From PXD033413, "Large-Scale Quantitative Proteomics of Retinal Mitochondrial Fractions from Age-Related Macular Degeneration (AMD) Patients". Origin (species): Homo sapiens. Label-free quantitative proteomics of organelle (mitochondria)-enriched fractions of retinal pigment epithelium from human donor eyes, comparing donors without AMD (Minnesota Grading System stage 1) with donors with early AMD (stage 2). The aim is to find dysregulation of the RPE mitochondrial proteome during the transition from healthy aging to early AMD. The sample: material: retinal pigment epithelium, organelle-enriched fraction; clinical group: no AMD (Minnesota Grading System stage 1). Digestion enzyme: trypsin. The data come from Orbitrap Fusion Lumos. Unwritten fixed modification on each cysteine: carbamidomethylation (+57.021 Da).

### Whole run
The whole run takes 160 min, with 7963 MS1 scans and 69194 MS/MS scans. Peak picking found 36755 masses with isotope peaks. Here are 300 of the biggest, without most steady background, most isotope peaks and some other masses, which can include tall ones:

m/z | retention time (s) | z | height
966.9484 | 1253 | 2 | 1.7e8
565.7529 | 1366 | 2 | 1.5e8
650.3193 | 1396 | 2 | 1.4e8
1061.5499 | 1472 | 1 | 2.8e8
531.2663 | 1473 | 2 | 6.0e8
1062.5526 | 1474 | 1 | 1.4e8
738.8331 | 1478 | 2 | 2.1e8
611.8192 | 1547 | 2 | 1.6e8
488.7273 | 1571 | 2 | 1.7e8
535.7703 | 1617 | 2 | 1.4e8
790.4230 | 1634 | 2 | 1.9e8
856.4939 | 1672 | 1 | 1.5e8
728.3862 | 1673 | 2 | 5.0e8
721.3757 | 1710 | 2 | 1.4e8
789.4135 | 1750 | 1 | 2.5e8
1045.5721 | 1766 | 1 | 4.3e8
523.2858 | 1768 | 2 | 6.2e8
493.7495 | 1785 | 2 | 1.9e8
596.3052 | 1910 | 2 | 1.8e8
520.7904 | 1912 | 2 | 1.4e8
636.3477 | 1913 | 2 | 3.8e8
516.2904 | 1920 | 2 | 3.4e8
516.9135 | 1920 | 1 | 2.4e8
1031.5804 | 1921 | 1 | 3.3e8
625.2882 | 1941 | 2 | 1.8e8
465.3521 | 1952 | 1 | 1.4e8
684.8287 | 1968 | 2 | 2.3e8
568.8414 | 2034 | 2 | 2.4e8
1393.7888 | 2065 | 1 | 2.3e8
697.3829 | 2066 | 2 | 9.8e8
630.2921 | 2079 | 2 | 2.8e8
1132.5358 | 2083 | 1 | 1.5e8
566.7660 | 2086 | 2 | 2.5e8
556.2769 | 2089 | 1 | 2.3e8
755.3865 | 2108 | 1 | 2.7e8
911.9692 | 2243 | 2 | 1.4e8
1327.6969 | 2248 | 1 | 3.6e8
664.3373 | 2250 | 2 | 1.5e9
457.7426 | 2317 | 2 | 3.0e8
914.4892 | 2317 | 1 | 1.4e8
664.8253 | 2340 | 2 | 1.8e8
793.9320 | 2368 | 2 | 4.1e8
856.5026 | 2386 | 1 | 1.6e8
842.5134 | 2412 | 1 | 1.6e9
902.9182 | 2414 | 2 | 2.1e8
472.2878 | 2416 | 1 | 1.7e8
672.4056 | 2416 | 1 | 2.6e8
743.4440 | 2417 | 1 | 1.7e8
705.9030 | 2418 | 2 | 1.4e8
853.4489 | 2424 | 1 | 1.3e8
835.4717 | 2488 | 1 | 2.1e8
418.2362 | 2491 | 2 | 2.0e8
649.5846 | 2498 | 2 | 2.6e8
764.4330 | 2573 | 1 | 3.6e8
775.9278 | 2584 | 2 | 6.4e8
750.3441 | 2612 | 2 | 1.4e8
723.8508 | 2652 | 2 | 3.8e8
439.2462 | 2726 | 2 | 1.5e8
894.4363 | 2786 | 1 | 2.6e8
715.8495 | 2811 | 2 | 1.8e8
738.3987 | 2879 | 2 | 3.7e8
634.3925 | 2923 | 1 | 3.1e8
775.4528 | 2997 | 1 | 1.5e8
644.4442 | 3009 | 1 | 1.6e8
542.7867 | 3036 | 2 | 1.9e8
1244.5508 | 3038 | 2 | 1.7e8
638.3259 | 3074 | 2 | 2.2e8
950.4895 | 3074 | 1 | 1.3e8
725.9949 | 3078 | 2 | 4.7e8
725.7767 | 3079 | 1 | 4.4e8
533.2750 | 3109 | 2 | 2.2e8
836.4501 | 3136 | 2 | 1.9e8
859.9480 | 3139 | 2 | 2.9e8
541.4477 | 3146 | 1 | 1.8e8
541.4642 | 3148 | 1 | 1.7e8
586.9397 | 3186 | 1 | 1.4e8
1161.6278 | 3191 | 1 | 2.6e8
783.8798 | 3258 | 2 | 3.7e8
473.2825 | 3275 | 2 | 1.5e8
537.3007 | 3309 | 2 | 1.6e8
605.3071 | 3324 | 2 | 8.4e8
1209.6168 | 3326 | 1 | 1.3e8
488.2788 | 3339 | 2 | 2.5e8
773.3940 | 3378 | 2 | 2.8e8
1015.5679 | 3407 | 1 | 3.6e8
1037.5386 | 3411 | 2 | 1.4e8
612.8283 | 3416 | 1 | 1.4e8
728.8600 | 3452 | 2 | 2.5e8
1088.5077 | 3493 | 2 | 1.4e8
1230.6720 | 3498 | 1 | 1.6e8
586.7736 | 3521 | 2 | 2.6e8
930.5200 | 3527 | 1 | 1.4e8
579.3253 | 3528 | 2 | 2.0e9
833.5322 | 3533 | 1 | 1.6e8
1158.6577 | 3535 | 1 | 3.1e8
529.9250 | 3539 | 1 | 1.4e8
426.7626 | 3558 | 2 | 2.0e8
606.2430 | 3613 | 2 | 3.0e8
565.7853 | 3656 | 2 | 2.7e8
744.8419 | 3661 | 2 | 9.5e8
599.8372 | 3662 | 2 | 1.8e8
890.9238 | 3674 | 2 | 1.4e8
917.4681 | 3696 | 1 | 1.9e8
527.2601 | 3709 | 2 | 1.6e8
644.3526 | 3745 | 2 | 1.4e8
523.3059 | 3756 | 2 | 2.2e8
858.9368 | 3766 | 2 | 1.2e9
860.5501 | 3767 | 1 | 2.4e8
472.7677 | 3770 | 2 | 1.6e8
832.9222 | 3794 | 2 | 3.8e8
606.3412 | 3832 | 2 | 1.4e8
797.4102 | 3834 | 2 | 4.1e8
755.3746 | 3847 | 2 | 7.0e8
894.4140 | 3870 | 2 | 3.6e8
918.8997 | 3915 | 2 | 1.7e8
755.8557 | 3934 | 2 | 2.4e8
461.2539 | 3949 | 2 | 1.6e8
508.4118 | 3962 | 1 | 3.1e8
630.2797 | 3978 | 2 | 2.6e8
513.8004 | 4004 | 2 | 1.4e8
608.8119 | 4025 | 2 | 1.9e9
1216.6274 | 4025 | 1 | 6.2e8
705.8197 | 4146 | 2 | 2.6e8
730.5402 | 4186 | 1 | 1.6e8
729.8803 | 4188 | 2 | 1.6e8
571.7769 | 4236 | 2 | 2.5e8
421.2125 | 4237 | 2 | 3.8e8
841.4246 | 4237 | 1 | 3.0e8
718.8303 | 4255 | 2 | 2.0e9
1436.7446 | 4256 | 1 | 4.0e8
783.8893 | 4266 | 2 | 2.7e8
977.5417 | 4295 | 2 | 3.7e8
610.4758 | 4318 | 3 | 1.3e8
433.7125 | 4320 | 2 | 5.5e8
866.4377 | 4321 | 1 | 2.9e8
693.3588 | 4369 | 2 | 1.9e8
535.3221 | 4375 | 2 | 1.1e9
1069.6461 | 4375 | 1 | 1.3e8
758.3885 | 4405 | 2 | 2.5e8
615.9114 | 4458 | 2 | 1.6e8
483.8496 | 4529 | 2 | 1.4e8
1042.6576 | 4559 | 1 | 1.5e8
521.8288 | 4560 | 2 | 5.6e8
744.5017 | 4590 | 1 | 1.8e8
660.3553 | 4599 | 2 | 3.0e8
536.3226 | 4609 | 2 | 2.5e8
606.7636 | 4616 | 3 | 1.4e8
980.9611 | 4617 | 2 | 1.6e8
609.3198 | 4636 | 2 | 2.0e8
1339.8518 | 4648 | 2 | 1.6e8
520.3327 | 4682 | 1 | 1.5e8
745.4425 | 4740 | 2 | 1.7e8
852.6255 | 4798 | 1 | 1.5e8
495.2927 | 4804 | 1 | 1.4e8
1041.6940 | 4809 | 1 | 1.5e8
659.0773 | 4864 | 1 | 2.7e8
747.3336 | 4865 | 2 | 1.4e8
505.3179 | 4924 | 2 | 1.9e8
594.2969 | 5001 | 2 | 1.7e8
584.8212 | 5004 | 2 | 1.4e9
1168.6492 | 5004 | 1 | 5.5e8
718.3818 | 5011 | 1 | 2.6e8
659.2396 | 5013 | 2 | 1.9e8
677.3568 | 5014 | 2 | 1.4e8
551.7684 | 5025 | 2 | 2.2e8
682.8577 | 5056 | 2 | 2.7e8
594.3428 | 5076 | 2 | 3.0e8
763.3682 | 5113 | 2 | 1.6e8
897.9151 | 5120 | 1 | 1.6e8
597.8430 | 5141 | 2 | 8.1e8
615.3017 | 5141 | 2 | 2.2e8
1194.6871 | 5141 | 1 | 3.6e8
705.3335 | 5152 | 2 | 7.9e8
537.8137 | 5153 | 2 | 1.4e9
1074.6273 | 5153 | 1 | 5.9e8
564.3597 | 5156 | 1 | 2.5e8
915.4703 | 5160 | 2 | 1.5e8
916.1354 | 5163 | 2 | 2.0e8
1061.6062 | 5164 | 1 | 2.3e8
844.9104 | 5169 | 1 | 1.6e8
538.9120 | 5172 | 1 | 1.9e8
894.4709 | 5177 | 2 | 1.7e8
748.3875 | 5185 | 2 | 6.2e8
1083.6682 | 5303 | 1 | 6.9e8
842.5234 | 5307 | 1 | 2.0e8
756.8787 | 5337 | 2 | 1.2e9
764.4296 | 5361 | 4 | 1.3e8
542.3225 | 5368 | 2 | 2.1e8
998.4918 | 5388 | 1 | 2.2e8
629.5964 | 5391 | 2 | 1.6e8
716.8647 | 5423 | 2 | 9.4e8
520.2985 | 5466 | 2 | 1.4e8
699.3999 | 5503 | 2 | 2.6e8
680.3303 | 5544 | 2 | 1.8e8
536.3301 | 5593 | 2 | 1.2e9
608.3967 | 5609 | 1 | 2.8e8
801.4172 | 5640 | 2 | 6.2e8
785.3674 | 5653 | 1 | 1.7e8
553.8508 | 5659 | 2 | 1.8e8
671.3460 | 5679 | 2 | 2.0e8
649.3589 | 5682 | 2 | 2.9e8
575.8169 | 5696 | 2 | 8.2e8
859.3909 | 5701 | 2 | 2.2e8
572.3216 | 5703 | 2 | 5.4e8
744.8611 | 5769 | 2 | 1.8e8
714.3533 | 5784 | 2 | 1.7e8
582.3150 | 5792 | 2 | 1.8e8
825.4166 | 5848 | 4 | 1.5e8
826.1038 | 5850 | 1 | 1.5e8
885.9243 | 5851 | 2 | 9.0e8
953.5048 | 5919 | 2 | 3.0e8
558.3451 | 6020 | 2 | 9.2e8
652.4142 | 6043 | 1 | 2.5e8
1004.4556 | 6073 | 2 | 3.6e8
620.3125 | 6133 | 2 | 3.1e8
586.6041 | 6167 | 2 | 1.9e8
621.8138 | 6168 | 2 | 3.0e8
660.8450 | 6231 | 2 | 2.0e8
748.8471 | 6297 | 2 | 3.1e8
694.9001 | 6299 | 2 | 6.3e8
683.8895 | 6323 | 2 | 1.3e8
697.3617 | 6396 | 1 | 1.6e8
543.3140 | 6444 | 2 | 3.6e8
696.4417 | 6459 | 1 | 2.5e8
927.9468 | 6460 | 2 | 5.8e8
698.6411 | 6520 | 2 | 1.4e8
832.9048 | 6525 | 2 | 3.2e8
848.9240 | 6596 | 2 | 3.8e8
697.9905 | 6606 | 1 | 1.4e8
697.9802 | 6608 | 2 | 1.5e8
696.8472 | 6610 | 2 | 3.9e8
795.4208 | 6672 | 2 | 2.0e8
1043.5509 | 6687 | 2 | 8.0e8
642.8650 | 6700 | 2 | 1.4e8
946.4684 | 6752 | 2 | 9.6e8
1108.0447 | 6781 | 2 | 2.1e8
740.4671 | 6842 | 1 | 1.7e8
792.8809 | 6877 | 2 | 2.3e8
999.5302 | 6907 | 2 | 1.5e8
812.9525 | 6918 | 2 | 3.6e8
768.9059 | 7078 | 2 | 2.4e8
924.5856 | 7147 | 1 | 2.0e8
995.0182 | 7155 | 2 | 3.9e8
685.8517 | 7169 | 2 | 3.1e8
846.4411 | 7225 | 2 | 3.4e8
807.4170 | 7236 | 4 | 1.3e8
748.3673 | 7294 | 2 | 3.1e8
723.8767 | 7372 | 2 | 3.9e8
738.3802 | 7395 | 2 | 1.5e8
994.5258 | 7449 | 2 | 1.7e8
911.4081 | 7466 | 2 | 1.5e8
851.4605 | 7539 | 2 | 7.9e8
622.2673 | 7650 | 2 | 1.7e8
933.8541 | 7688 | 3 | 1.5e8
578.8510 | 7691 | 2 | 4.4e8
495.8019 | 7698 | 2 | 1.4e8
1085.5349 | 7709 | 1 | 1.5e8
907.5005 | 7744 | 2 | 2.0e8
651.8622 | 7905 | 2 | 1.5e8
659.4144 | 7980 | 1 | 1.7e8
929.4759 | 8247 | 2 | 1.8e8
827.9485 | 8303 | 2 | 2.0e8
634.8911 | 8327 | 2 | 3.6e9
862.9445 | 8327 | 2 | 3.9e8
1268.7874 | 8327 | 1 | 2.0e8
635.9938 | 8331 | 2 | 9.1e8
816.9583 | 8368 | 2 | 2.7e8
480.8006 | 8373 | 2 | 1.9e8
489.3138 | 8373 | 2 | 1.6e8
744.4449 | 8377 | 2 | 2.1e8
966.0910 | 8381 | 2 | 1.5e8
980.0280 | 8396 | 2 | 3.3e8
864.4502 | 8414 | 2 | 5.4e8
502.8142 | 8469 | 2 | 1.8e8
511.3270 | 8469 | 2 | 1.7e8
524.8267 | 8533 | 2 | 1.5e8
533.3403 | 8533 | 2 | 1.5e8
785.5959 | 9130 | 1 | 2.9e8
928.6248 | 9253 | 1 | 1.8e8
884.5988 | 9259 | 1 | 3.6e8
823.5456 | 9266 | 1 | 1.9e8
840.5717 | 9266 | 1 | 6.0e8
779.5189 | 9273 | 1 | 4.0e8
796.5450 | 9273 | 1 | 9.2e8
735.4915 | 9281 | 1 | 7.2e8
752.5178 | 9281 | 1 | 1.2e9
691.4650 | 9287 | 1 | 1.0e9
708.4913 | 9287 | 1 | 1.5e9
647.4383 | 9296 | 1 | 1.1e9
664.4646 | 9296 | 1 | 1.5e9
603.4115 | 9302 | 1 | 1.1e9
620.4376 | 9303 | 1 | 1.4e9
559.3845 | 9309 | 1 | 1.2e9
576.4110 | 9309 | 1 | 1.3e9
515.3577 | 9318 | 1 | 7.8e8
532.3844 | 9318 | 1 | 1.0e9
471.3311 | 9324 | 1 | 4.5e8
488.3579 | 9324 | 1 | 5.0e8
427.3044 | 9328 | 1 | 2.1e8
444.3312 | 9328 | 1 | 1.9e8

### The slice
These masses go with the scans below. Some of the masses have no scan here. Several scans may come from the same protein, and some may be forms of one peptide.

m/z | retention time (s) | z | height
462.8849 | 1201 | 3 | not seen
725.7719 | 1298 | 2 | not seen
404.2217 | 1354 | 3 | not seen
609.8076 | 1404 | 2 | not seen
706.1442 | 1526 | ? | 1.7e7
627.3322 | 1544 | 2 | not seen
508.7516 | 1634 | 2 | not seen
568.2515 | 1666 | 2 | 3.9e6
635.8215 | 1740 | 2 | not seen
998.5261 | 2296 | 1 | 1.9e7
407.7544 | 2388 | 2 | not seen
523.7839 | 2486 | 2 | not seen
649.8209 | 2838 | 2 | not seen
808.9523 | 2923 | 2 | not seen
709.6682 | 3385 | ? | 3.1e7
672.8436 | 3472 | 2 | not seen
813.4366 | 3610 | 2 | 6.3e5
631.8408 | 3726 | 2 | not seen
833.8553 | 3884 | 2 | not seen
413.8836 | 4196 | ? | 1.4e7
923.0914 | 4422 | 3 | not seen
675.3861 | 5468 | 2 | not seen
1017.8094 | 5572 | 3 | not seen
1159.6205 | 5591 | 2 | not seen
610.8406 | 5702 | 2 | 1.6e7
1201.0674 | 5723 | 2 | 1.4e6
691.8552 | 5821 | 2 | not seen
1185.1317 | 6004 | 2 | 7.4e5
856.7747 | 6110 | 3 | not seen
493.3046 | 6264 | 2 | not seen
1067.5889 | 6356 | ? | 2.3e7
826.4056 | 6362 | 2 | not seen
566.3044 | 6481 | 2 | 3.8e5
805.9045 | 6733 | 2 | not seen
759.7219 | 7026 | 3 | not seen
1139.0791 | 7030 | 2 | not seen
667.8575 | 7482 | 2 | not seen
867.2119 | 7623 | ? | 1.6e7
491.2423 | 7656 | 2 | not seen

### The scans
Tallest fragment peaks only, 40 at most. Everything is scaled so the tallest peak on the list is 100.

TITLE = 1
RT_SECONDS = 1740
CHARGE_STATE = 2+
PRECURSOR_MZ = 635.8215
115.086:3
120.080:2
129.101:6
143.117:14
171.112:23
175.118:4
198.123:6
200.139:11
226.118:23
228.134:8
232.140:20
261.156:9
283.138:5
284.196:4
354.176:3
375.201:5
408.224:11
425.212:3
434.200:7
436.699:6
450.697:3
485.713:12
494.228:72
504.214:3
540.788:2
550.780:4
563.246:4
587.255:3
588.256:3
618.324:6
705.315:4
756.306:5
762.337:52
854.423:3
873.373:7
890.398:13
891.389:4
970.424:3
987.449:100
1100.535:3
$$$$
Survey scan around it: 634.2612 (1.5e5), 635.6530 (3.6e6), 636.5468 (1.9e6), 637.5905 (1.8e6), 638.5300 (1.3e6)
Proposed peptide: AVIPQGAAESDGR [secure]
Fragment matches:
| m/z | ion |
|---|---|
| 175.118 | y1 |
| 232.140 | y2 |
| 434.200 | y4 |
| 563.246 | y5 |
| 705.315 | y7 |
| 762.337 | y8 |
| 890.398 | y9 |
| 987.449 | y10 |
| 494.228 | y10^2+ |
| 1100.535 | y11 |
| 171.112 | b2 |
| 284.196 | b3 |
| 873.373 | y9-NH3 |
| 436.699 | y9-H2O^2+ |
| 970.424 | y10-NH3 |
| 485.713 | y10-NH3^2+ |
| 143.117 | a2 |
| 198.123 | internal PQ-CO |
| 226.118 | internal PQ |
| 283.138 | internal PQG |
| 354.176 | internal PQGA |
| 425.212 | internal PQGAA |

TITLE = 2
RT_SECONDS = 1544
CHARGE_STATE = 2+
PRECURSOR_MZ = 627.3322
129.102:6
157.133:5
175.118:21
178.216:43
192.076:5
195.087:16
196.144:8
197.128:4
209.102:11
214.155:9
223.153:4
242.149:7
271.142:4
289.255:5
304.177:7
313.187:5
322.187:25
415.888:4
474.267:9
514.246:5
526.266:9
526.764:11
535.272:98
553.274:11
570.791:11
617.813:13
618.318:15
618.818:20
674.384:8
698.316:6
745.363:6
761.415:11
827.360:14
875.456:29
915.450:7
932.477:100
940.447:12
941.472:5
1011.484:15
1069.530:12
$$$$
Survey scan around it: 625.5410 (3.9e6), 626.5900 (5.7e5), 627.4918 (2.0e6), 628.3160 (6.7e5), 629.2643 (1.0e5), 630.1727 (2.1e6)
Proposed peptide: IAHGNSSIIADR [secure]
Fragment matches:
| m/z | ion |
|---|---|
| 175.118 | y1 |
| 474.267 | y4 |
| 674.384 | y6 |
| 761.415 | y7 |
| 875.456 | y8 |
| 932.477 | y9 |
| 1069.530 | y10 |
| 535.272 | y10^2+ |
| 570.791 | y11^2+ |
| 322.187 | b3 |
| 915.450 | y9-NH3 |
| 526.266 | y10-H2O^2+ |
| 526.764 | y10-NH3^2+ |
| 304.177 | b3-H2O |
| 157.133 | a2 |
| 618.818 | precursor-NH3^2+ |
| 195.087 | internal HG |
| 209.102 | internal AH |

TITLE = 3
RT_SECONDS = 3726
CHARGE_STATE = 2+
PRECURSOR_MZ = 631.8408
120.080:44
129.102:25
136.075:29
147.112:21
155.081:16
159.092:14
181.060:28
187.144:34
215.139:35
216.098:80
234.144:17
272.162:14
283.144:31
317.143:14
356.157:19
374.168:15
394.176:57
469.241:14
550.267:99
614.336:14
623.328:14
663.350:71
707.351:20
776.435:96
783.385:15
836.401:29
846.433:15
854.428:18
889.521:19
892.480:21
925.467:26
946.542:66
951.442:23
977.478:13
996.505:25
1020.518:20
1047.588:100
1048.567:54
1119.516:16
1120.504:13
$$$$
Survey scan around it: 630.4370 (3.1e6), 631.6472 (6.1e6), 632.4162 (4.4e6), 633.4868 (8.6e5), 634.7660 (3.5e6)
Proposed peptide: SQTGILLGVCSK [secure]
Fragment matches:
| m/z | ion |
|---|---|
| 147.112 | y1 |
| 234.144 | y2 |
| 394.176 | y3 |
| 550.267 | y5 |
| 663.350 | y6 |
| 776.435 | y7 |
| 889.521 | y8 |
| 946.542 | y9 |
| 1047.588 | y10 |
| 216.098 | b2 |
| 317.143 | b3 |
| 374.168 | b4 |
| 129.102 | y1-H2O |
| 356.157 | b4-H2O |
| 469.241 | b5-H2O |
| 623.328 | precursor-NH3^2+ |
| 272.162 | internal TGI |
Probable second peptide in the scan: GPLAAAFSSSEVK, charge 2, m/z 632.33; its peaks: b2 155.081, y7 783.385, y8 854.428, y9 925.467, y10 996.505

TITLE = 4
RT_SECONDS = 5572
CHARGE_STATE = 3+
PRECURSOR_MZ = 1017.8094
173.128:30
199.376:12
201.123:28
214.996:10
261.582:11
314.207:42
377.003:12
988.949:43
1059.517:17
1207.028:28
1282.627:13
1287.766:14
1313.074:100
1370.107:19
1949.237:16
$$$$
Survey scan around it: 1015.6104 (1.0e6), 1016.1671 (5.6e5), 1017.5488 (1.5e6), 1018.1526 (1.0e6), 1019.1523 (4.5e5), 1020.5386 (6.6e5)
Proposed peptide: SLILPDSSFDGTESDRPEGAEYINPGER [uncertain]
Fragment matches:
| m/z | ion |
|---|---|
| 988.949 | y18^2+ |
| 1207.028 | y22^2+ |
| 1313.074 | y24^2+ |
| 201.123 | b2 |
| 314.207 | b3 |
| 173.128 | a2 |

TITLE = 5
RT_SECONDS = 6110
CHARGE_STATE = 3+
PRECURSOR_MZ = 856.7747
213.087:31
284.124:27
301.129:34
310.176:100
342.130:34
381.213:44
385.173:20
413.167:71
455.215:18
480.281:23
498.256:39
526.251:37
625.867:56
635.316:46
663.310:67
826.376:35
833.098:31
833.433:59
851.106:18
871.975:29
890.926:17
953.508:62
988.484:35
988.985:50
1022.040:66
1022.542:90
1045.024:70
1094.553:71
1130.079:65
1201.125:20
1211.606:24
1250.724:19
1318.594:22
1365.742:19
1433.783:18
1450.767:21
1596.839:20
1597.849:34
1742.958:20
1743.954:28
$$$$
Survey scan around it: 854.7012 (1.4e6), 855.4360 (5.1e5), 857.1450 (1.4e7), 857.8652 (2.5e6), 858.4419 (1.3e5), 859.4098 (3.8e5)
Proposed peptide: APDELHYTYLDTFGRPVIVAYK [probable]
Fragment matches:
| m/z | ion |
|---|---|
| 310.176 | y2 |
| 381.213 | y3 |
| 480.281 | y4 |
| 1250.724 | y11 |
| 625.867 | y11^2+ |
| 1365.742 | y12 |
| 1742.958 | y15 |
| 871.975 | y15^2+ |
| 953.508 | y16^2+ |
| 1022.040 | y17^2+ |
| 833.098 | y21^3+ |
| 284.124 | b3 |
| 413.167 | b4 |
| 526.251 | b5 |
| 663.310 | b6 |
| 826.376 | b7 |
| 1318.594 | b11 |
| 988.484 | b17^2+ |
| 1045.024 | b18^2+ |
| 1094.553 | b19^2+ |
| 1130.079 | b20^2+ |
| 1211.606 | b21^2+ |
| 385.173 | a4 |
| 498.256 | a5 |
| 635.316 | a6 |
| 851.106 | precursor-NH3^3+ |
| 213.087 | internal PD |
| 301.129 | internal HY |
| 342.130 | internal PDE |
| 455.215 | internal PDEL |
| 833.433 | y21^3+ isotope |
| 988.985 | b17^2+ isotope |
| 1022.542 | y17^2+ isotope |
| 1743.954 | y15 isotope |

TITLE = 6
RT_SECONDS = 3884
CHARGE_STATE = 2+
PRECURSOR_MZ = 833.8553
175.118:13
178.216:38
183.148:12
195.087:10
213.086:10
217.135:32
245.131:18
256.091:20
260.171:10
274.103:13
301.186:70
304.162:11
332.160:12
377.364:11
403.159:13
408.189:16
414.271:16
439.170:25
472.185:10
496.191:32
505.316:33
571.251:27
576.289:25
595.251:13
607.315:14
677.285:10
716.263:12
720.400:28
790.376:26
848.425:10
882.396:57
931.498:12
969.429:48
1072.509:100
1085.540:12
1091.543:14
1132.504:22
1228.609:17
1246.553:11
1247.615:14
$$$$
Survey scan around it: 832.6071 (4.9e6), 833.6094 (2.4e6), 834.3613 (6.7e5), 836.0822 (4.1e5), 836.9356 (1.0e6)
Proposed peptide: DGTFNYSPDVYCTK [secure]
Fragment matches:
| m/z | ion |
|---|---|
| 408.189 | y3 |
| 571.251 | y4 |
| 882.396 | y7 |
| 969.429 | y8 |
| 1132.504 | y9 |
| 274.103 | b3 |
| 256.091 | b3-H2O |
| 403.159 | b4-H2O |

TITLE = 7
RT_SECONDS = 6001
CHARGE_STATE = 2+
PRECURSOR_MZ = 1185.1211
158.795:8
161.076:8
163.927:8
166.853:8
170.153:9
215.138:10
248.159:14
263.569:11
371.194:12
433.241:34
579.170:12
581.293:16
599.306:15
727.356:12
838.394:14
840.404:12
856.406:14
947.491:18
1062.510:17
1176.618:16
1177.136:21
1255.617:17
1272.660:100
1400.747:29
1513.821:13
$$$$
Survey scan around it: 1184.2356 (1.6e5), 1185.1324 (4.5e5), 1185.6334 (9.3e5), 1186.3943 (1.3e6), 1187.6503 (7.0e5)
Proposed peptide: ELENLQELKPLDQCLIGQTK [probable]
Fragment matches:
| m/z | ion |
|---|---|
| 248.159 | y2 |
| 433.241 | y4 |
| 947.491 | y8 |
| 1062.510 | y9 |
| 1272.660 | y11 |
| 1400.747 | y12 |
| 1513.821 | y13 |
| 599.306 | b5 |
| 727.356 | b6 |
| 856.406 | b7 |
| 1255.617 | y11-NH3 |
| 581.293 | b5-H2O |
| 838.394 | b7-H2O |
| 215.138 | a2 |
| 1176.618 | precursor-NH3^2+ |

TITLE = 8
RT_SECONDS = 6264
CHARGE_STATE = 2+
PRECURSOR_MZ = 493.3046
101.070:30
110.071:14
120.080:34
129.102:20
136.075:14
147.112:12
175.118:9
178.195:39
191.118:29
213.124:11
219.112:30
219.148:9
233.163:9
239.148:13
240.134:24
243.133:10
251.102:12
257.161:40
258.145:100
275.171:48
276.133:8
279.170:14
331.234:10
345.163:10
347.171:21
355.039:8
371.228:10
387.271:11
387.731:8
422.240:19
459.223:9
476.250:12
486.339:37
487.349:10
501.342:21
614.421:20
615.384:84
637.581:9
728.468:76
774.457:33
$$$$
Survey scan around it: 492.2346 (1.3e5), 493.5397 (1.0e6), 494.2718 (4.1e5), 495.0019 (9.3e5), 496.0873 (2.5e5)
Proposed peptide: SGLLEVLVR [probable]; KELNLLQK [outside chance]
More than one peptide fits the precursor and some of the fragments.
Fragment matches for the leading candidate:
| m/z | ion |
|---|---|
| 175.118 | y1 |
| 387.271 | y3 |
| 486.339 | y4 |
| 615.384 | y5 |
| 728.468 | y6 |
| 258.145 | b3 |
| 371.228 | b4 |
| 257.161 | y2-NH3 |
| 240.134 | b3-H2O |
| 243.133 | internal LE |

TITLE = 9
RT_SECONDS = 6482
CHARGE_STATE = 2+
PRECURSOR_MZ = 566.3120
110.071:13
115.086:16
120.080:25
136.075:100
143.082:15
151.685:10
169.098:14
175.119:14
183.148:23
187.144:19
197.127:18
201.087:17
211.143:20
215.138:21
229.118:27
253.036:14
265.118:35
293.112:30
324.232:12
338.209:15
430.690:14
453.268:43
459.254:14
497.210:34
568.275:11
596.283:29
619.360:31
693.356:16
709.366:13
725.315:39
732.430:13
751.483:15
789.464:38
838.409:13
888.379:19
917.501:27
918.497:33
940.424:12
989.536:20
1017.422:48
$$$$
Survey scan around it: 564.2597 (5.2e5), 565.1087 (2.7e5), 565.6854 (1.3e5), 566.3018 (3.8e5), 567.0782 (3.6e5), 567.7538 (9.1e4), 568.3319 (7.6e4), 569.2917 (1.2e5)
Proposed peptide: AAAEGLMSLLR [secure]
Fragment matches:
| m/z | ion |
|---|---|
| 175.119 | y1 |
| 619.360 | y5 |
| 732.430 | y6 |
| 789.464 | y7 |
| 918.497 | y8 |
| 989.536 | y9 |
| 143.082 | b2 |
| 115.086 | a2 |

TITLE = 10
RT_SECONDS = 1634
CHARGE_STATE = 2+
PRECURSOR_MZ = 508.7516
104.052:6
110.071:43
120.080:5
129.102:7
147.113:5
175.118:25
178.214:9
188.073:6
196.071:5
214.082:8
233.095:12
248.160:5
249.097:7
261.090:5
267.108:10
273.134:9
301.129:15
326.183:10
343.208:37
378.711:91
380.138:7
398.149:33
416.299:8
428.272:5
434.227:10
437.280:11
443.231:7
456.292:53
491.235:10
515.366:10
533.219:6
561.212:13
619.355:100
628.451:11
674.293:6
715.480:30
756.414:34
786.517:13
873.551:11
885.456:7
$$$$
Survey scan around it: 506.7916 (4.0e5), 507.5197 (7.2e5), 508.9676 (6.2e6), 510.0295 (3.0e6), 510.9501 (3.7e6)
Proposed peptide: MEHYLPAR [secure]
Fragment matches:
| m/z | ion |
|---|---|
| 175.118 | y1 |
| 343.208 | y3 |
| 456.292 | y4 |
| 619.355 | y5 |
| 756.414 | y6 |
| 378.711 | y6^2+ |
| 885.456 | y7 |
| 443.231 | y7^2+ |
| 261.090 | b2 |
| 398.149 | b3 |
| 561.212 | b4 |
| 674.293 | b5 |
| 326.183 | y3-NH3 |
| 434.227 | y7-H2O^2+ |
| 380.138 | b3-H2O |
| 233.095 | a2 |
| 533.219 | a4 |
| 249.097 | internal EH-H2O |
| 267.108 | internal EH |
| 273.134 | internal HY-CO |
| 301.129 | internal HY |
| 104.052 | immonium M |
| 110.071 | immonium H |
Probable second peptide in the scan: GSSASLVLKR, charge 2, m/z 509.31; its peaks: y3 416.299, y4 515.366, y5 628.451, y6 715.480, y7 786.517, y8 873.551

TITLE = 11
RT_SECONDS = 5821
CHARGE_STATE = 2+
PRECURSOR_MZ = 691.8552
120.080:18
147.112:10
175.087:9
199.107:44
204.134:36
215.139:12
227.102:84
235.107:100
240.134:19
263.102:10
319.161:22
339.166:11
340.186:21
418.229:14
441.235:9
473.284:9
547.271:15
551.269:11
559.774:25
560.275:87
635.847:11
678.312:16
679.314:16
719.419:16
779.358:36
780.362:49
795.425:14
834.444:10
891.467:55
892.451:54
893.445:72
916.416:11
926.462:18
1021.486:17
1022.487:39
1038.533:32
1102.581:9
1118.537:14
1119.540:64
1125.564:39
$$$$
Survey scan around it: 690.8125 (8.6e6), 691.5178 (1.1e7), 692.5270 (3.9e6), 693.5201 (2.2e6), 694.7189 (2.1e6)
Proposed peptide: GTVSFGDFVQVAR [secure]
Fragment matches:
| m/z | ion |
|---|---|
| 473.284 | y4 |
| 719.419 | y6 |
| 834.444 | y7 |
| 891.467 | y8 |
| 1038.533 | y9 |
| 1125.564 | y10 |
| 240.134 | b3-H2O |
| 1119.540 | b11-H2O |
| 120.080 | immonium F |
Probable second peptide in the scan: DFPELTMEVDGK, charge 2, m/z 690.82; its peaks: y1 147.112, y2 204.134, b2 263.102, y3 319.161, y4 418.229, y5 547.271, y6 678.312, y7 779.358, y9 1021.486, y10 1118.537

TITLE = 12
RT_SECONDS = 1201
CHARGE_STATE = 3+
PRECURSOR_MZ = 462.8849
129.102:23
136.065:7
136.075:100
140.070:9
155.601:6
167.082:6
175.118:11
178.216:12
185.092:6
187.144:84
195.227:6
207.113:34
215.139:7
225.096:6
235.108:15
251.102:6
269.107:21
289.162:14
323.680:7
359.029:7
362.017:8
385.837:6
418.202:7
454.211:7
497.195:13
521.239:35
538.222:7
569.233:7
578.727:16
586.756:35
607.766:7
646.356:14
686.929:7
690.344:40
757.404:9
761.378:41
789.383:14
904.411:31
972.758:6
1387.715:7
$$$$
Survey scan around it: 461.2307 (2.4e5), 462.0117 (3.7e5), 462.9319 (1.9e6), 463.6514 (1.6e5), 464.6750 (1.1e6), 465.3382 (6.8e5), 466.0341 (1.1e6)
Proposed peptide: TIMHDENKENR [secure]
Fragment matches:
| m/z | ion |
|---|---|
| 175.118 | y1 |
| 289.162 | y2 |
| 418.202 | y3 |
| 789.383 | y6 |
| 904.411 | y7 |
| 521.239 | y8^2+ |
| 586.756 | y9^2+ |
| 215.139 | b2 |
| 187.144 | a2 |

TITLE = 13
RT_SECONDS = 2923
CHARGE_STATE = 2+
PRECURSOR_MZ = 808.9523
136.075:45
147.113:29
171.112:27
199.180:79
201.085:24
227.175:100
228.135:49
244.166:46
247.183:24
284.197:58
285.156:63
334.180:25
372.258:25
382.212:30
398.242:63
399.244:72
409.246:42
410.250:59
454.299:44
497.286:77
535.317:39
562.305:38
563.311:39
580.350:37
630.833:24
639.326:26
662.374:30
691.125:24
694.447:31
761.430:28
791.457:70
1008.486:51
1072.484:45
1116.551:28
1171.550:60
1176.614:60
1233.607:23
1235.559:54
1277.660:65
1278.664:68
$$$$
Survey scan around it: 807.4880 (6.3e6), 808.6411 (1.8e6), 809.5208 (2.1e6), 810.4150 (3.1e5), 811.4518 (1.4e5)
Proposed peptide: LLITGTEQFNQKPK [secure]
Fragment matches:
| m/z | ion |
|---|---|
| 147.113 | y1 |
| 244.166 | y2 |
| 372.258 | y3 |
| 761.430 | y6 |
| 1176.614 | y10 |
| 1277.660 | y11 |
| 639.326 | y11^2+ |
| 227.175 | b2 |
| 199.180 | a2 |
| 1278.664 | y11 isotope |

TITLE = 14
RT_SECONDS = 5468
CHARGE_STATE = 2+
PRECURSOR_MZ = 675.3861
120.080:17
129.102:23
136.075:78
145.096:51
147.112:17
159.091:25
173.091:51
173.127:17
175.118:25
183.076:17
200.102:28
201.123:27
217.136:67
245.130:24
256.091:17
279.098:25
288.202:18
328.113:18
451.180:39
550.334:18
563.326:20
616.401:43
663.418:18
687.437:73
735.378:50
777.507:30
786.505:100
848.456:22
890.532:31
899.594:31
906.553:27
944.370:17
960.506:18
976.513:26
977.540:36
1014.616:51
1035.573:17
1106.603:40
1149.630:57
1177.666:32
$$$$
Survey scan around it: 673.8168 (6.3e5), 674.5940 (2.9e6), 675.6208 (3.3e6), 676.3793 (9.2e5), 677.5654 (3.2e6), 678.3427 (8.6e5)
Proposed peptide: TAYDIVAGTIVVK [secure]
Fragment matches:
| m/z | ion |
|---|---|
| 147.112 | y1 |
| 616.401 | y6 |
| 687.437 | y7 |
| 786.505 | y8 |
| 899.594 | y9 |
| 1014.616 | y10 |
| 173.091 | b2 |
| 451.180 | b4 |
| 129.102 | y1-H2O |
| 145.096 | a2 |
| 279.098 | internal YD |
| 136.075 | immonium Y |

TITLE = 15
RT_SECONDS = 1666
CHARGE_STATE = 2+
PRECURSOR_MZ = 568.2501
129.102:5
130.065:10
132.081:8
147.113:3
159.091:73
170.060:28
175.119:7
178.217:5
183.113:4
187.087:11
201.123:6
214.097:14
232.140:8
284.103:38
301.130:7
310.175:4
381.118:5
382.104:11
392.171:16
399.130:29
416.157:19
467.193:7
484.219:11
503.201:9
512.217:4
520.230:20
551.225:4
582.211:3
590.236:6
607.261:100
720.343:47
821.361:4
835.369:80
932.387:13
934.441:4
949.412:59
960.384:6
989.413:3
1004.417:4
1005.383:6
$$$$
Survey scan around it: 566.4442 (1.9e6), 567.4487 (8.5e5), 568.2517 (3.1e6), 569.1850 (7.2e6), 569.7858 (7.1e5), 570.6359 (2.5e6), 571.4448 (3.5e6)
Proposed peptide: WNDRACGEK [secure]
Fragment matches:
| m/z | ion |
|---|---|
| 147.113 | y1 |
| 720.343 | y6 |
| 835.369 | y7 |
| 949.412 | y8 |
| 301.130 | b2 |
| 416.157 | b3 |
| 129.102 | y1-H2O |
| 932.387 | y8-NH3 |
| 284.103 | b2-NH3 |
| 399.130 | b3-NH3 |
| 503.201 | internal DRAC |
| 159.091 | immonium W |

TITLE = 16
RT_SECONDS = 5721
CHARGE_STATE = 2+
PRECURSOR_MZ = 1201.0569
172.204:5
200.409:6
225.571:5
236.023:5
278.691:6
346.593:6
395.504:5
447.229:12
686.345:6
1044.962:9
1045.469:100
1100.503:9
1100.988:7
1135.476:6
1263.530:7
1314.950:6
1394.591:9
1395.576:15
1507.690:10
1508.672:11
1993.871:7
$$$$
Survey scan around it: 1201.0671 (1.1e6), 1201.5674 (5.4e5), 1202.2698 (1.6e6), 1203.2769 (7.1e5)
Proposed peptide: ALQPPCNLLMQSEEVEDSGGAR [probable]
Fragment matches:
| m/z | ion |
|---|---|
| 447.229 | y5 |
| 1135.476 | y11 |
| 1263.530 | y12 |
| 1394.591 | y13 |
| 1507.690 | y14 |
| 1044.962 | y19^2+ |
| 1100.503 | y20-NH3^2+ |

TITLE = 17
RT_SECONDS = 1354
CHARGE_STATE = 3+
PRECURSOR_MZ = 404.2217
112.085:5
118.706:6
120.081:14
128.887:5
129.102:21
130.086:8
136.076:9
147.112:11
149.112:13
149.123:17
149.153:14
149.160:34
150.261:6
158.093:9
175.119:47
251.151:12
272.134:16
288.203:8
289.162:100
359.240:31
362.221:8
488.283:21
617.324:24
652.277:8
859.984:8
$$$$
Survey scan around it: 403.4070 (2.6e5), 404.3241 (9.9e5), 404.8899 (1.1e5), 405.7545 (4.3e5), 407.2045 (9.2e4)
Proposed peptide: KIHSQEEALR [secure]
Fragment matches:
| m/z | ion |
|---|---|
| 175.119 | y1 |
| 288.203 | y2 |
| 359.240 | y3 |
| 488.283 | y4 |
| 617.324 | y5 |
| 158.093 | y1-NH3 |
| 362.221 | b3-NH3 |
| 251.151 | internal IH |
| 112.085 | immonium R-NH3 |

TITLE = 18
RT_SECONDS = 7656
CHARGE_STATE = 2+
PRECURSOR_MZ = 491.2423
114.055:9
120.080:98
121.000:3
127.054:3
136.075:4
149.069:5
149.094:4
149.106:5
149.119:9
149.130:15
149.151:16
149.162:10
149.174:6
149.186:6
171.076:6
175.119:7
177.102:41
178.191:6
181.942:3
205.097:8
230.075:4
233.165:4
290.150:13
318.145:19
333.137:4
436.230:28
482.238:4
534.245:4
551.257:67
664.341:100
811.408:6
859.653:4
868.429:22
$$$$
Proposed peptide: (+42.01)-AGFLDNFR [secure]
Fragment matches:
| m/z | ion |
|---|---|
| 175.119 | y1 |
| 436.230 | y3 |
| 551.257 | y4 |
| 664.341 | y5 |
| 811.408 | y6 |
| 868.429 | y7 |
| 114.055 | b1 |
| 171.076 | b2 |
| 318.145 | b3 |
| 290.150 | a3 |
| 482.238 | precursor-H2O^2+ |
| 177.102 | internal GF-CO |
| 205.097 | internal GF |
| 230.075 | internal DN |
| 120.080 | immonium F |

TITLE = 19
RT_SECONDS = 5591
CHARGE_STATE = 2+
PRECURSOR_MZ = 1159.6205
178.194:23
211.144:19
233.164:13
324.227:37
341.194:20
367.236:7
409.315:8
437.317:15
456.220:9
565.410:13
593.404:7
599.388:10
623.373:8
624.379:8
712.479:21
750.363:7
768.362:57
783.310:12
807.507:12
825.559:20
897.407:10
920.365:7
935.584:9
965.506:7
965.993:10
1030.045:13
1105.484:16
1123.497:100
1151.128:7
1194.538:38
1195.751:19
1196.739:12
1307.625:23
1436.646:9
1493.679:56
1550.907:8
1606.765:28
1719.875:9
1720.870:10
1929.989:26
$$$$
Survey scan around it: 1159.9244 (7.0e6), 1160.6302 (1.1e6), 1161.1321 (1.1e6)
Proposed peptide: FLKPLLIGELAPEEPSQDHGK [secure]
Fragment matches:
| m/z | ion |
|---|---|
| 341.194 | y3 |
| 456.220 | y4 |
| 768.362 | y7 |
| 897.407 | y8 |
| 1123.497 | y10 |
| 1194.538 | y11 |
| 1307.625 | y12 |
| 1436.646 | y13 |
| 1493.679 | y14 |
| 1606.765 | y15 |
| 1719.875 | y16 |
| 1929.989 | y18 |
| 965.506 | y18^2+ |
| 599.388 | b5 |
| 712.479 | b6 |
| 825.559 | b7 |
| 1195.751 | b11 |
| 1550.907 | b14 |
| 750.363 | y7-H2O |
| 1105.484 | y10-H2O |
| 233.164 | a2 |
| 1151.128 | precursor-NH3^2+ |
| 211.144 | internal PL |
| 324.227 | internal PLL |
| 623.373 | internal PLLIGE |
| 1720.870 | y16 isotope |

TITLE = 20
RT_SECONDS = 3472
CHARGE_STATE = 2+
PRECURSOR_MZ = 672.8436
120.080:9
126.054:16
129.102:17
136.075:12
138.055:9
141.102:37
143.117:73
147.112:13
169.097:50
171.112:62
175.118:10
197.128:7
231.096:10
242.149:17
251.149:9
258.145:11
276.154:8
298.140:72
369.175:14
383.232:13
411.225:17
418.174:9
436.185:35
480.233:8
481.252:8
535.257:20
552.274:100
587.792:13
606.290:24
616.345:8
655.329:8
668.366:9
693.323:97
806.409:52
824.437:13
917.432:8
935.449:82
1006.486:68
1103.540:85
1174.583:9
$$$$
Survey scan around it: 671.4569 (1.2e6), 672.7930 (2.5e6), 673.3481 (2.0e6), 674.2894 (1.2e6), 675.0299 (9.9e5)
Proposed peptide: GLAPAEISAVCEK [secure]
Fragment matches:
| m/z | ion |
|---|---|
| 147.112 | y1 |
| 276.154 | y2 |
| 436.185 | y3 |
| 535.257 | y4 |
| 606.290 | y5 |
| 693.323 | y6 |
| 806.409 | y7 |
| 935.449 | y8 |
| 1006.486 | y9 |
| 1103.540 | y10 |
| 552.274 | y10^2+ |
| 1174.583 | y11 |
| 587.792 | y11^2+ |
| 171.112 | b2 |
| 242.149 | b3 |
| 129.102 | y1-H2O |
| 258.145 | y2-H2O |
| 418.174 | y3-H2O |
| 917.432 | y8-H2O |
| 143.117 | a2 |
| 141.102 | internal AP-CO |
| 169.097 | internal AP |
| 298.140 | internal PAE |
| 369.175 | internal APAE |
| 411.225 | internal PAEI |

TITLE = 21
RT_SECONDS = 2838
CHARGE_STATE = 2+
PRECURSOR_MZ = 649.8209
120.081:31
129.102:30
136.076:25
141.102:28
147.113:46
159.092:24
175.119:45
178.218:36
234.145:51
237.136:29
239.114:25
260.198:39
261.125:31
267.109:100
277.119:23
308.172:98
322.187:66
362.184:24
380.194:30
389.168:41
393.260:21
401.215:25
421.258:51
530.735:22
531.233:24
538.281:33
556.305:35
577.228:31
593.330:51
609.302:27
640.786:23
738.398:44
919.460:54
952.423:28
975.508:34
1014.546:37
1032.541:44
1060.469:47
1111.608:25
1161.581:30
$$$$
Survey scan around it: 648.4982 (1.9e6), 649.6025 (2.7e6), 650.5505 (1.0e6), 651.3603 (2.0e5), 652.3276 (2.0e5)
Proposed peptide: HELWQEELSK [secure]
Fragment matches:
| m/z | ion |
|---|---|
| 147.113 | y1 |
| 234.145 | y2 |
| 919.460 | y7 |
| 1032.541 | y8 |
| 1161.581 | y9 |
| 267.109 | b2 |
| 380.194 | b3 |
| 952.423 | b7 |
| 129.102 | y1-H2O |
| 362.184 | b3-H2O |
| 239.114 | a2 |
| 159.092 | immonium W |

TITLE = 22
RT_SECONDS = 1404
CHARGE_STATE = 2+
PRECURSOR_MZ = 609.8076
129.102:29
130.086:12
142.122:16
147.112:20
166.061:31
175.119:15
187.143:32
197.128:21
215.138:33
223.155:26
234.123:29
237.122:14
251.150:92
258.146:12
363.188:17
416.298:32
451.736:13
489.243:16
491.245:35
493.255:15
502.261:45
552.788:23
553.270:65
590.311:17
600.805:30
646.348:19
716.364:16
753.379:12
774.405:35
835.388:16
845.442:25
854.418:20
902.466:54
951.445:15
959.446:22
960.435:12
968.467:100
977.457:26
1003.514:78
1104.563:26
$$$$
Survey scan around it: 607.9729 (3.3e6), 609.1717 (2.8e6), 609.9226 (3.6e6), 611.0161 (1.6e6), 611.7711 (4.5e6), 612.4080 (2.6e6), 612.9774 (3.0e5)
Proposed peptide: LHNTYVGASEK [secure]
Fragment matches:
| m/z | ion |
|---|---|
| 147.112 | y1 |
| 363.188 | y3 |
| 491.245 | y5 |
| 590.311 | y6 |
| 753.379 | y7 |
| 854.418 | y8 |
| 968.467 | y9 |
| 553.270 | y10^2+ |
| 251.150 | b2 |
| 129.102 | y1-H2O |
| 130.086 | y1-NH3 |
| 258.146 | y2-H2O |
| 237.122 | y5-H2O^2+ |
| 951.445 | y9-NH3 |
| 223.155 | a2 |
| 600.805 | precursor-H2O^2+ |

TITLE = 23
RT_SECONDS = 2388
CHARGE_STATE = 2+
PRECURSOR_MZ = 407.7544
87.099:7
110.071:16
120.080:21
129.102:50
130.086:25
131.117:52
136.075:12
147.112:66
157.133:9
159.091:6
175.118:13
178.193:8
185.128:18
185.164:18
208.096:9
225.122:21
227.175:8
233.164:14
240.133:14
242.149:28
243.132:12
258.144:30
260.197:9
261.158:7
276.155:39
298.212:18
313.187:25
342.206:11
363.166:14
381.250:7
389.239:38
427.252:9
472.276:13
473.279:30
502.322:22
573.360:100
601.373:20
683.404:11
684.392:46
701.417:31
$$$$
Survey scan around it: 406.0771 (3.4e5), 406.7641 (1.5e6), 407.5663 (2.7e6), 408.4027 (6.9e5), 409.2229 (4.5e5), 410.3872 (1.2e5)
Proposed peptide: LQALLEK [secure]
Fragment matches:
| m/z | ion |
|---|---|
| 147.112 | y1 |
| 276.155 | y2 |
| 389.239 | y3 |
| 502.322 | y4 |
| 573.360 | y5 |
| 701.417 | y6 |
| 242.149 | b2 |
| 313.187 | b3 |
| 129.102 | y1-H2O |
| 130.086 | y1-NH3 |
| 258.144 | y2-H2O |
| 683.404 | y6-H2O |
| 684.392 | y6-NH3 |
| 342.206 | y6-H2O^2+ |
| 225.122 | b2-NH3 |
| 157.133 | internal AL-CO |
| 185.128 | internal AL |
| 227.175 | internal LL |
| 243.132 | internal LE |
| 298.212 | internal ALL |
| 427.252 | internal ALLE |

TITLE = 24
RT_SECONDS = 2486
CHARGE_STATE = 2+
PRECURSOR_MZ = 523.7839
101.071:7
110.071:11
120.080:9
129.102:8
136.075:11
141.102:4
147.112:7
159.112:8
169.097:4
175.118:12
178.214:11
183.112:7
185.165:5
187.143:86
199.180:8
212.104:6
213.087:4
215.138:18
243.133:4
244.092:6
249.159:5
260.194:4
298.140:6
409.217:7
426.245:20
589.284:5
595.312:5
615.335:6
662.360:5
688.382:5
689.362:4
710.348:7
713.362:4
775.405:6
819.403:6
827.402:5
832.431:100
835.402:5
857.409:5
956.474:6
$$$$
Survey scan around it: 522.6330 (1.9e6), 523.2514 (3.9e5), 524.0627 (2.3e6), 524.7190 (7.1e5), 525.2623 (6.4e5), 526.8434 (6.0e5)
Proposed peptide: TIGSYVPGPR [secure]
Fragment matches:
| m/z | ion |
|---|---|
| 175.118 | y1 |
| 426.245 | y4 |
| 688.382 | y6 |
| 832.431 | y8 |
| 215.138 | b2 |
| 775.405 | b8 |
| 409.217 | y4-NH3 |
| 187.143 | a2 |
| 136.075 | immonium Y |

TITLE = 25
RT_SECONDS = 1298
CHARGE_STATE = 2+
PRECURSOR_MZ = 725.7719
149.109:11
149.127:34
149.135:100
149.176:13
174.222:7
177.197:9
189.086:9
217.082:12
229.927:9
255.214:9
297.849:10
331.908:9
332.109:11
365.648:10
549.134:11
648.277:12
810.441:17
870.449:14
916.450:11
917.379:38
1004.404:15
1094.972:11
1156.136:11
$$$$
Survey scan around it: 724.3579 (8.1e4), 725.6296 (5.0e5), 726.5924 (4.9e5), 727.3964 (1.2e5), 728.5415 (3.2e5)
Proposed peptide: SEDDSPGDESCPR [probable]
Fragment matches:
| m/z | ion |
|---|---|
| 648.277 | y5 |
| 917.379 | y8 |
| 1004.404 | y9 |
| 217.082 | b2 |
| 332.109 | b3 |
| 189.086 | a2 |

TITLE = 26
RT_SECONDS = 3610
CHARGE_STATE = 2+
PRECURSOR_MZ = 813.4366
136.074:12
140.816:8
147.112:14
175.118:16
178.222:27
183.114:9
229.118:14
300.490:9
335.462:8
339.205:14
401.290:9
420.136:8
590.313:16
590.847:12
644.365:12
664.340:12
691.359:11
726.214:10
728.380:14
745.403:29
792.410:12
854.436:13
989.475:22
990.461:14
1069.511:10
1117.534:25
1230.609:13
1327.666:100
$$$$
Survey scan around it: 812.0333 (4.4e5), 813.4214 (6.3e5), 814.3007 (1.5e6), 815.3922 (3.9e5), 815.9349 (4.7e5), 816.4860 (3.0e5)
Proposed peptide: GLKPLQEDTPQLMR [secure]
Fragment matches:
| m/z | ion |
|---|---|
| 175.118 | y1 |
| 644.365 | y5 |
| 745.403 | y6 |
| 989.475 | y8 |
| 1117.534 | y9 |
| 1230.609 | y10 |
| 1327.666 | y11 |
| 664.340 | y11^2+ |
| 728.380 | y12^2+ |
| 339.205 | internal PLQ |

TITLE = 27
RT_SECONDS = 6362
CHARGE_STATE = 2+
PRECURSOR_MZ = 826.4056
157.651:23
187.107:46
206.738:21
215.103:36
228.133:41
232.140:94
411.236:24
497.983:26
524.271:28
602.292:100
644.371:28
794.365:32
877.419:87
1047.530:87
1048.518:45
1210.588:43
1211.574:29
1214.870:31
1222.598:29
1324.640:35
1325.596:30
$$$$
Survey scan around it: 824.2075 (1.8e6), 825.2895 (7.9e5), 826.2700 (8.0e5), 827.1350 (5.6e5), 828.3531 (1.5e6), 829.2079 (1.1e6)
Proposed peptide: DVLNYGLFQPASN(+0.98)GR [secure]
Fragment matches:
| m/z | ion |
|---|---|
| 232.140 | y2 |
| 602.292 | y6 |
| 877.419 | y8 |
| 1047.530 | y10 |
| 524.271 | y10^2+ |
| 1210.588 | y11 |
| 1324.640 | y12 |
| 215.103 | b2 |
| 187.107 | a2 |
| 228.133 | internal LN |

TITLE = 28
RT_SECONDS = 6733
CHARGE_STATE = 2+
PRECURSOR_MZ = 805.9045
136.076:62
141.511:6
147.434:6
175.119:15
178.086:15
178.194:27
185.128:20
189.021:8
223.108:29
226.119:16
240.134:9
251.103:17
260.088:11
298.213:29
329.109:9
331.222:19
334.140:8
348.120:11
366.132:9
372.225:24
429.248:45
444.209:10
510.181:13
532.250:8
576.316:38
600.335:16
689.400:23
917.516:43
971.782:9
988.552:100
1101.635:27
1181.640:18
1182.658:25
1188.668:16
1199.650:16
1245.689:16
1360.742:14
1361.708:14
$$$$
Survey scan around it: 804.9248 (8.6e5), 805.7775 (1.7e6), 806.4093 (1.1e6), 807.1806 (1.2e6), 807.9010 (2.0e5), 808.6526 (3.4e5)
Proposed peptide: YSDGSIALDIFGPQK [secure]
Fragment matches:
| m/z | ion |
|---|---|
| 372.225 | y3 |
| 429.248 | y4 |
| 576.316 | y5 |
| 689.400 | y6 |
| 917.516 | y8 |
| 988.552 | y9 |
| 1101.635 | y10 |
| 1188.668 | y11 |
| 1245.689 | y12 |
| 251.103 | b2 |
| 366.132 | b3 |
| 510.181 | b5 |
| 348.120 | b3-H2O |
| 223.108 | a2 |
| 185.128 | internal IA |
| 226.119 | internal PQ |
| 260.088 | internal SDG |
| 298.213 | internal IAL |
| 136.076 | immonium Y |

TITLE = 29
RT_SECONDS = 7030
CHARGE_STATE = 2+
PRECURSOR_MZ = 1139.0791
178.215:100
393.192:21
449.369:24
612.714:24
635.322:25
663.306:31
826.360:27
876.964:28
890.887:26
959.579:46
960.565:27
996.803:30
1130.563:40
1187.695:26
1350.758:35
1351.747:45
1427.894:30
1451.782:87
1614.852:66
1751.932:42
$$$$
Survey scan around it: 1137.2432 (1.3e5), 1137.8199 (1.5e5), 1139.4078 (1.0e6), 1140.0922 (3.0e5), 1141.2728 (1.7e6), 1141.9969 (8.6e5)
Relative to scan 5, this peptide measures about 291.16 Da lighter. Shared peaks include that scan's b6 and b7. Shifted by that mass: scan 5's y11 to 959.579 (y9 here), y15 to 1451.782 (y13 here).
Proposed peptide: APDELHYTYLDTFGRPVIVA [probable]
Fragment matches:
| m/z | ion |
|---|---|
| 959.579 | y9 |
| 1187.695 | y11 |
| 1350.758 | y12 |
| 1451.782 | y13 |
| 1614.852 | y14 |
| 1751.932 | y15 |
| 663.306 | b6 |
| 826.360 | b7 |
| 635.322 | a6 |
| 1130.563 | precursor-NH3^2+ |

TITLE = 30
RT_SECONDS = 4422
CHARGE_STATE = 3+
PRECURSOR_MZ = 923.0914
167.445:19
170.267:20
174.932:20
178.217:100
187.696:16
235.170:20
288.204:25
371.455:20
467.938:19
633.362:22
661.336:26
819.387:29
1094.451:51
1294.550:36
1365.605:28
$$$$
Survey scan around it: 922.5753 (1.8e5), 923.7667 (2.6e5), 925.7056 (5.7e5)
Proposed peptide: SPVTAVSASETSGDIATVCDSAGGGSDLR [uncertain]
Fragment matches:
| m/z | ion |
|---|---|
| 288.204 | y2 |
| 661.336 | y7 |
| 819.387 | y9 |
| 1094.451 | y11 |
| 1294.550 | y13 |
| 1365.605 | y14 |

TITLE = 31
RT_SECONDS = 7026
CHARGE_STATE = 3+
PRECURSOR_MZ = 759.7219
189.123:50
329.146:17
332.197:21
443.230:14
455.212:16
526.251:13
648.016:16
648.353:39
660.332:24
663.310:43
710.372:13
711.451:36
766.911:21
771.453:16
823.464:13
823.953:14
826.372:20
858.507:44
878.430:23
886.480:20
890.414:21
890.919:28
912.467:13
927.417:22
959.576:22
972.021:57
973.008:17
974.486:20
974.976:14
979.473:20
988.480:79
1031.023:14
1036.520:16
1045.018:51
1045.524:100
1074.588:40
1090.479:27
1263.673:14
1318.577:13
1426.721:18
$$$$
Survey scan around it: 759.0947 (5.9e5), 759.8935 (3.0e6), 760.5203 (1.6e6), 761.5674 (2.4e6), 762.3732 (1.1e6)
Same neutral mass as scan 29, in a different charge state and at about the same time. Shared peaks include scan 29's b6, b7 and y9.
Proposed peptide: APDELHYTYLDTFGRPVIVA [secure]
Fragment matches:
| m/z | ion |
|---|---|
| 189.123 | y2 |
| 711.451 | y7 |
| 858.507 | y8 |
| 959.576 | y9 |
| 1074.588 | y10 |
| 526.251 | b5 |
| 663.310 | b6 |
| 826.372 | b7 |
| 927.417 | b8 |
| 1090.479 | b9 |
| 1318.577 | b11 |
| 890.414 | b15^2+ |
| 988.480 | b17^2+ |
| 1045.018 | b18^2+ |
| 455.212 | b8-H2O^2+ |
| 979.473 | b17-H2O^2+ |
| 1036.520 | b18-NH3^2+ |
| 890.919 | b15^2+ isotope |
| 1045.524 | b18^2+ isotope |

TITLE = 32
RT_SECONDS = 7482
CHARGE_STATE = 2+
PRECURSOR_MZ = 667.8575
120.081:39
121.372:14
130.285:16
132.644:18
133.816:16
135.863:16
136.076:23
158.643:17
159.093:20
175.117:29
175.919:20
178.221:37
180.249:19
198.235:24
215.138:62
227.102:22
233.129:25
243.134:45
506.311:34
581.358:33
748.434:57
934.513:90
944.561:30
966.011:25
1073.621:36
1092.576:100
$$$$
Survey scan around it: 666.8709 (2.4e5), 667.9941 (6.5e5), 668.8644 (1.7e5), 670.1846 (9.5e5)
Proposed peptide: LESAWEIAFIR [secure]
Fragment matches:
| m/z | ion |
|---|---|
| 175.117 | y1 |
| 506.311 | y4 |
| 748.434 | y6 |
| 934.513 | y7 |
| 1092.576 | y9 |
| 243.134 | b2 |
| 215.138 | a2 |
| 120.081 | immonium F |
| 159.093 | immonium W |

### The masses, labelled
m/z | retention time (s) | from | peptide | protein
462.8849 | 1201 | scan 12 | TIMHDENKENR | DOCK1
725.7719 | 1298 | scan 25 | SEDDSPGDESCPR | LYST
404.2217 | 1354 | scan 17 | KIHSQEEALR | PDXK
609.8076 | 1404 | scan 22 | LHNTYVGASEK | PTPN13
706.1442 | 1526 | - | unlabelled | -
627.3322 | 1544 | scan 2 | IAHGNSSIIADR | MTHFD1
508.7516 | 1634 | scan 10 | MEHYLPAR | PTPN13
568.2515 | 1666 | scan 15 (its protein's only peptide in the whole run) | WNDRACGEK | SFTPD (rests on one peptide)
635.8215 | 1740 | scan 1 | AVIPQGAAESDGR | PTPN13
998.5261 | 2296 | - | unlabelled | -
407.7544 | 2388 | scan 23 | LQALLEK | RAB3GAP2 (or a close relative)
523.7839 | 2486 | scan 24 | TIGSYVPGPR | SHANK2
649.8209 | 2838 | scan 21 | HELWQEELSK | KIFAP3
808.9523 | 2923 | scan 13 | LLITGTEQFNQKPK | GBF1
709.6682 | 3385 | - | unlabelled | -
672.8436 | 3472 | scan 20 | GLAPAEISAVCEK | STING1
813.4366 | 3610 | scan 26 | GLKPLQEDTPQLMR | RASSF2
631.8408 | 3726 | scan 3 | SQTGILLGVCSK | PTPN13
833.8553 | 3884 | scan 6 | DGTFNYSPDVYCTK | UNK
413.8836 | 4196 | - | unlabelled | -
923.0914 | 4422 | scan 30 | SPVTAVSASETSGDIATVCDSAGGGSDLR (uncertain) | LYST, if the peptide is right
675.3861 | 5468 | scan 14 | TAYDIVAGTIVVK | FAM8A1
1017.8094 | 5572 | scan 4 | SLILPDSSFDGTESDRPEGAEYINPGER (uncertain) | LYST, if the peptide is right
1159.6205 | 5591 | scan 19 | FLKPLLIGELAPEEPSQDHGK | FADS2
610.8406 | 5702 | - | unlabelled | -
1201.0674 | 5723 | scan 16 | ALQPPCNLLMQSEEVEDSGGAR | ACSL6
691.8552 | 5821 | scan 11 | GTVSFGDFVQVAR | STXBP4
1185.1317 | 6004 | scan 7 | ELENLQELKPLDQCLIGQTK | PTPN13
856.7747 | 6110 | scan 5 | APDELHYTYLDTFGRPVIVAYK | RPN1
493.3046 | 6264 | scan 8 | SGLLEVLVR | SNTB1
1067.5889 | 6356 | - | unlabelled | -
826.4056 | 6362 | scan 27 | DVLNYGLFQPASN(+0.98)GR | SHANK2
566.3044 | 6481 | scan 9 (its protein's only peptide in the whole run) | AAAEGLMSLLR | CDC27 (rests on one peptide)
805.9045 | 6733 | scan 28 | YSDGSIALDIFGPQK | PTPN13
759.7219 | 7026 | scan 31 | APDELHYTYLDTFGRPVIVA | RPN1
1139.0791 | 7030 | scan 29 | APDELHYTYLDTFGRPVIVA | RPN1
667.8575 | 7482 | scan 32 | LESAWEIAFIR | STXBP4
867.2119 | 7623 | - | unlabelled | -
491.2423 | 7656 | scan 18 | (+42.01)-AGFLDNFR | TMEM50B

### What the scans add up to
- Scans 1, 3, 7, 10, 22 and 28: 6 peptides of Tyrosine-protein phosphatase non-receptor type 13 (PTPN13, Q12923). These scans cover residues 344-358, 726-733, 750-760, 789-800, 1399-1411 and 2216-2235 of its 2485 residues.
- Scans 5, 29 and 31: 2 peptides of Dolichyl-diphosphooligosaccharide--protein glycosyltransferase subunit 1 (RPN1, P04843). These scans cover residues 392-413 of its 607 residues.
- Scans 11 and 32: 2 peptides of Syntaxin-binding protein 4 (STXBP4, Q6ZWJ1). These scans cover residues 97-107 and 249-261 of its 553 residues.
- Scans 24 and 27: 2 peptides of SH3 and multiple ankyrin repeat domains protein 2 (SHANK2, Q9UPX8). These scans cover residues 97-111 and 463-472 of its 1849 residues.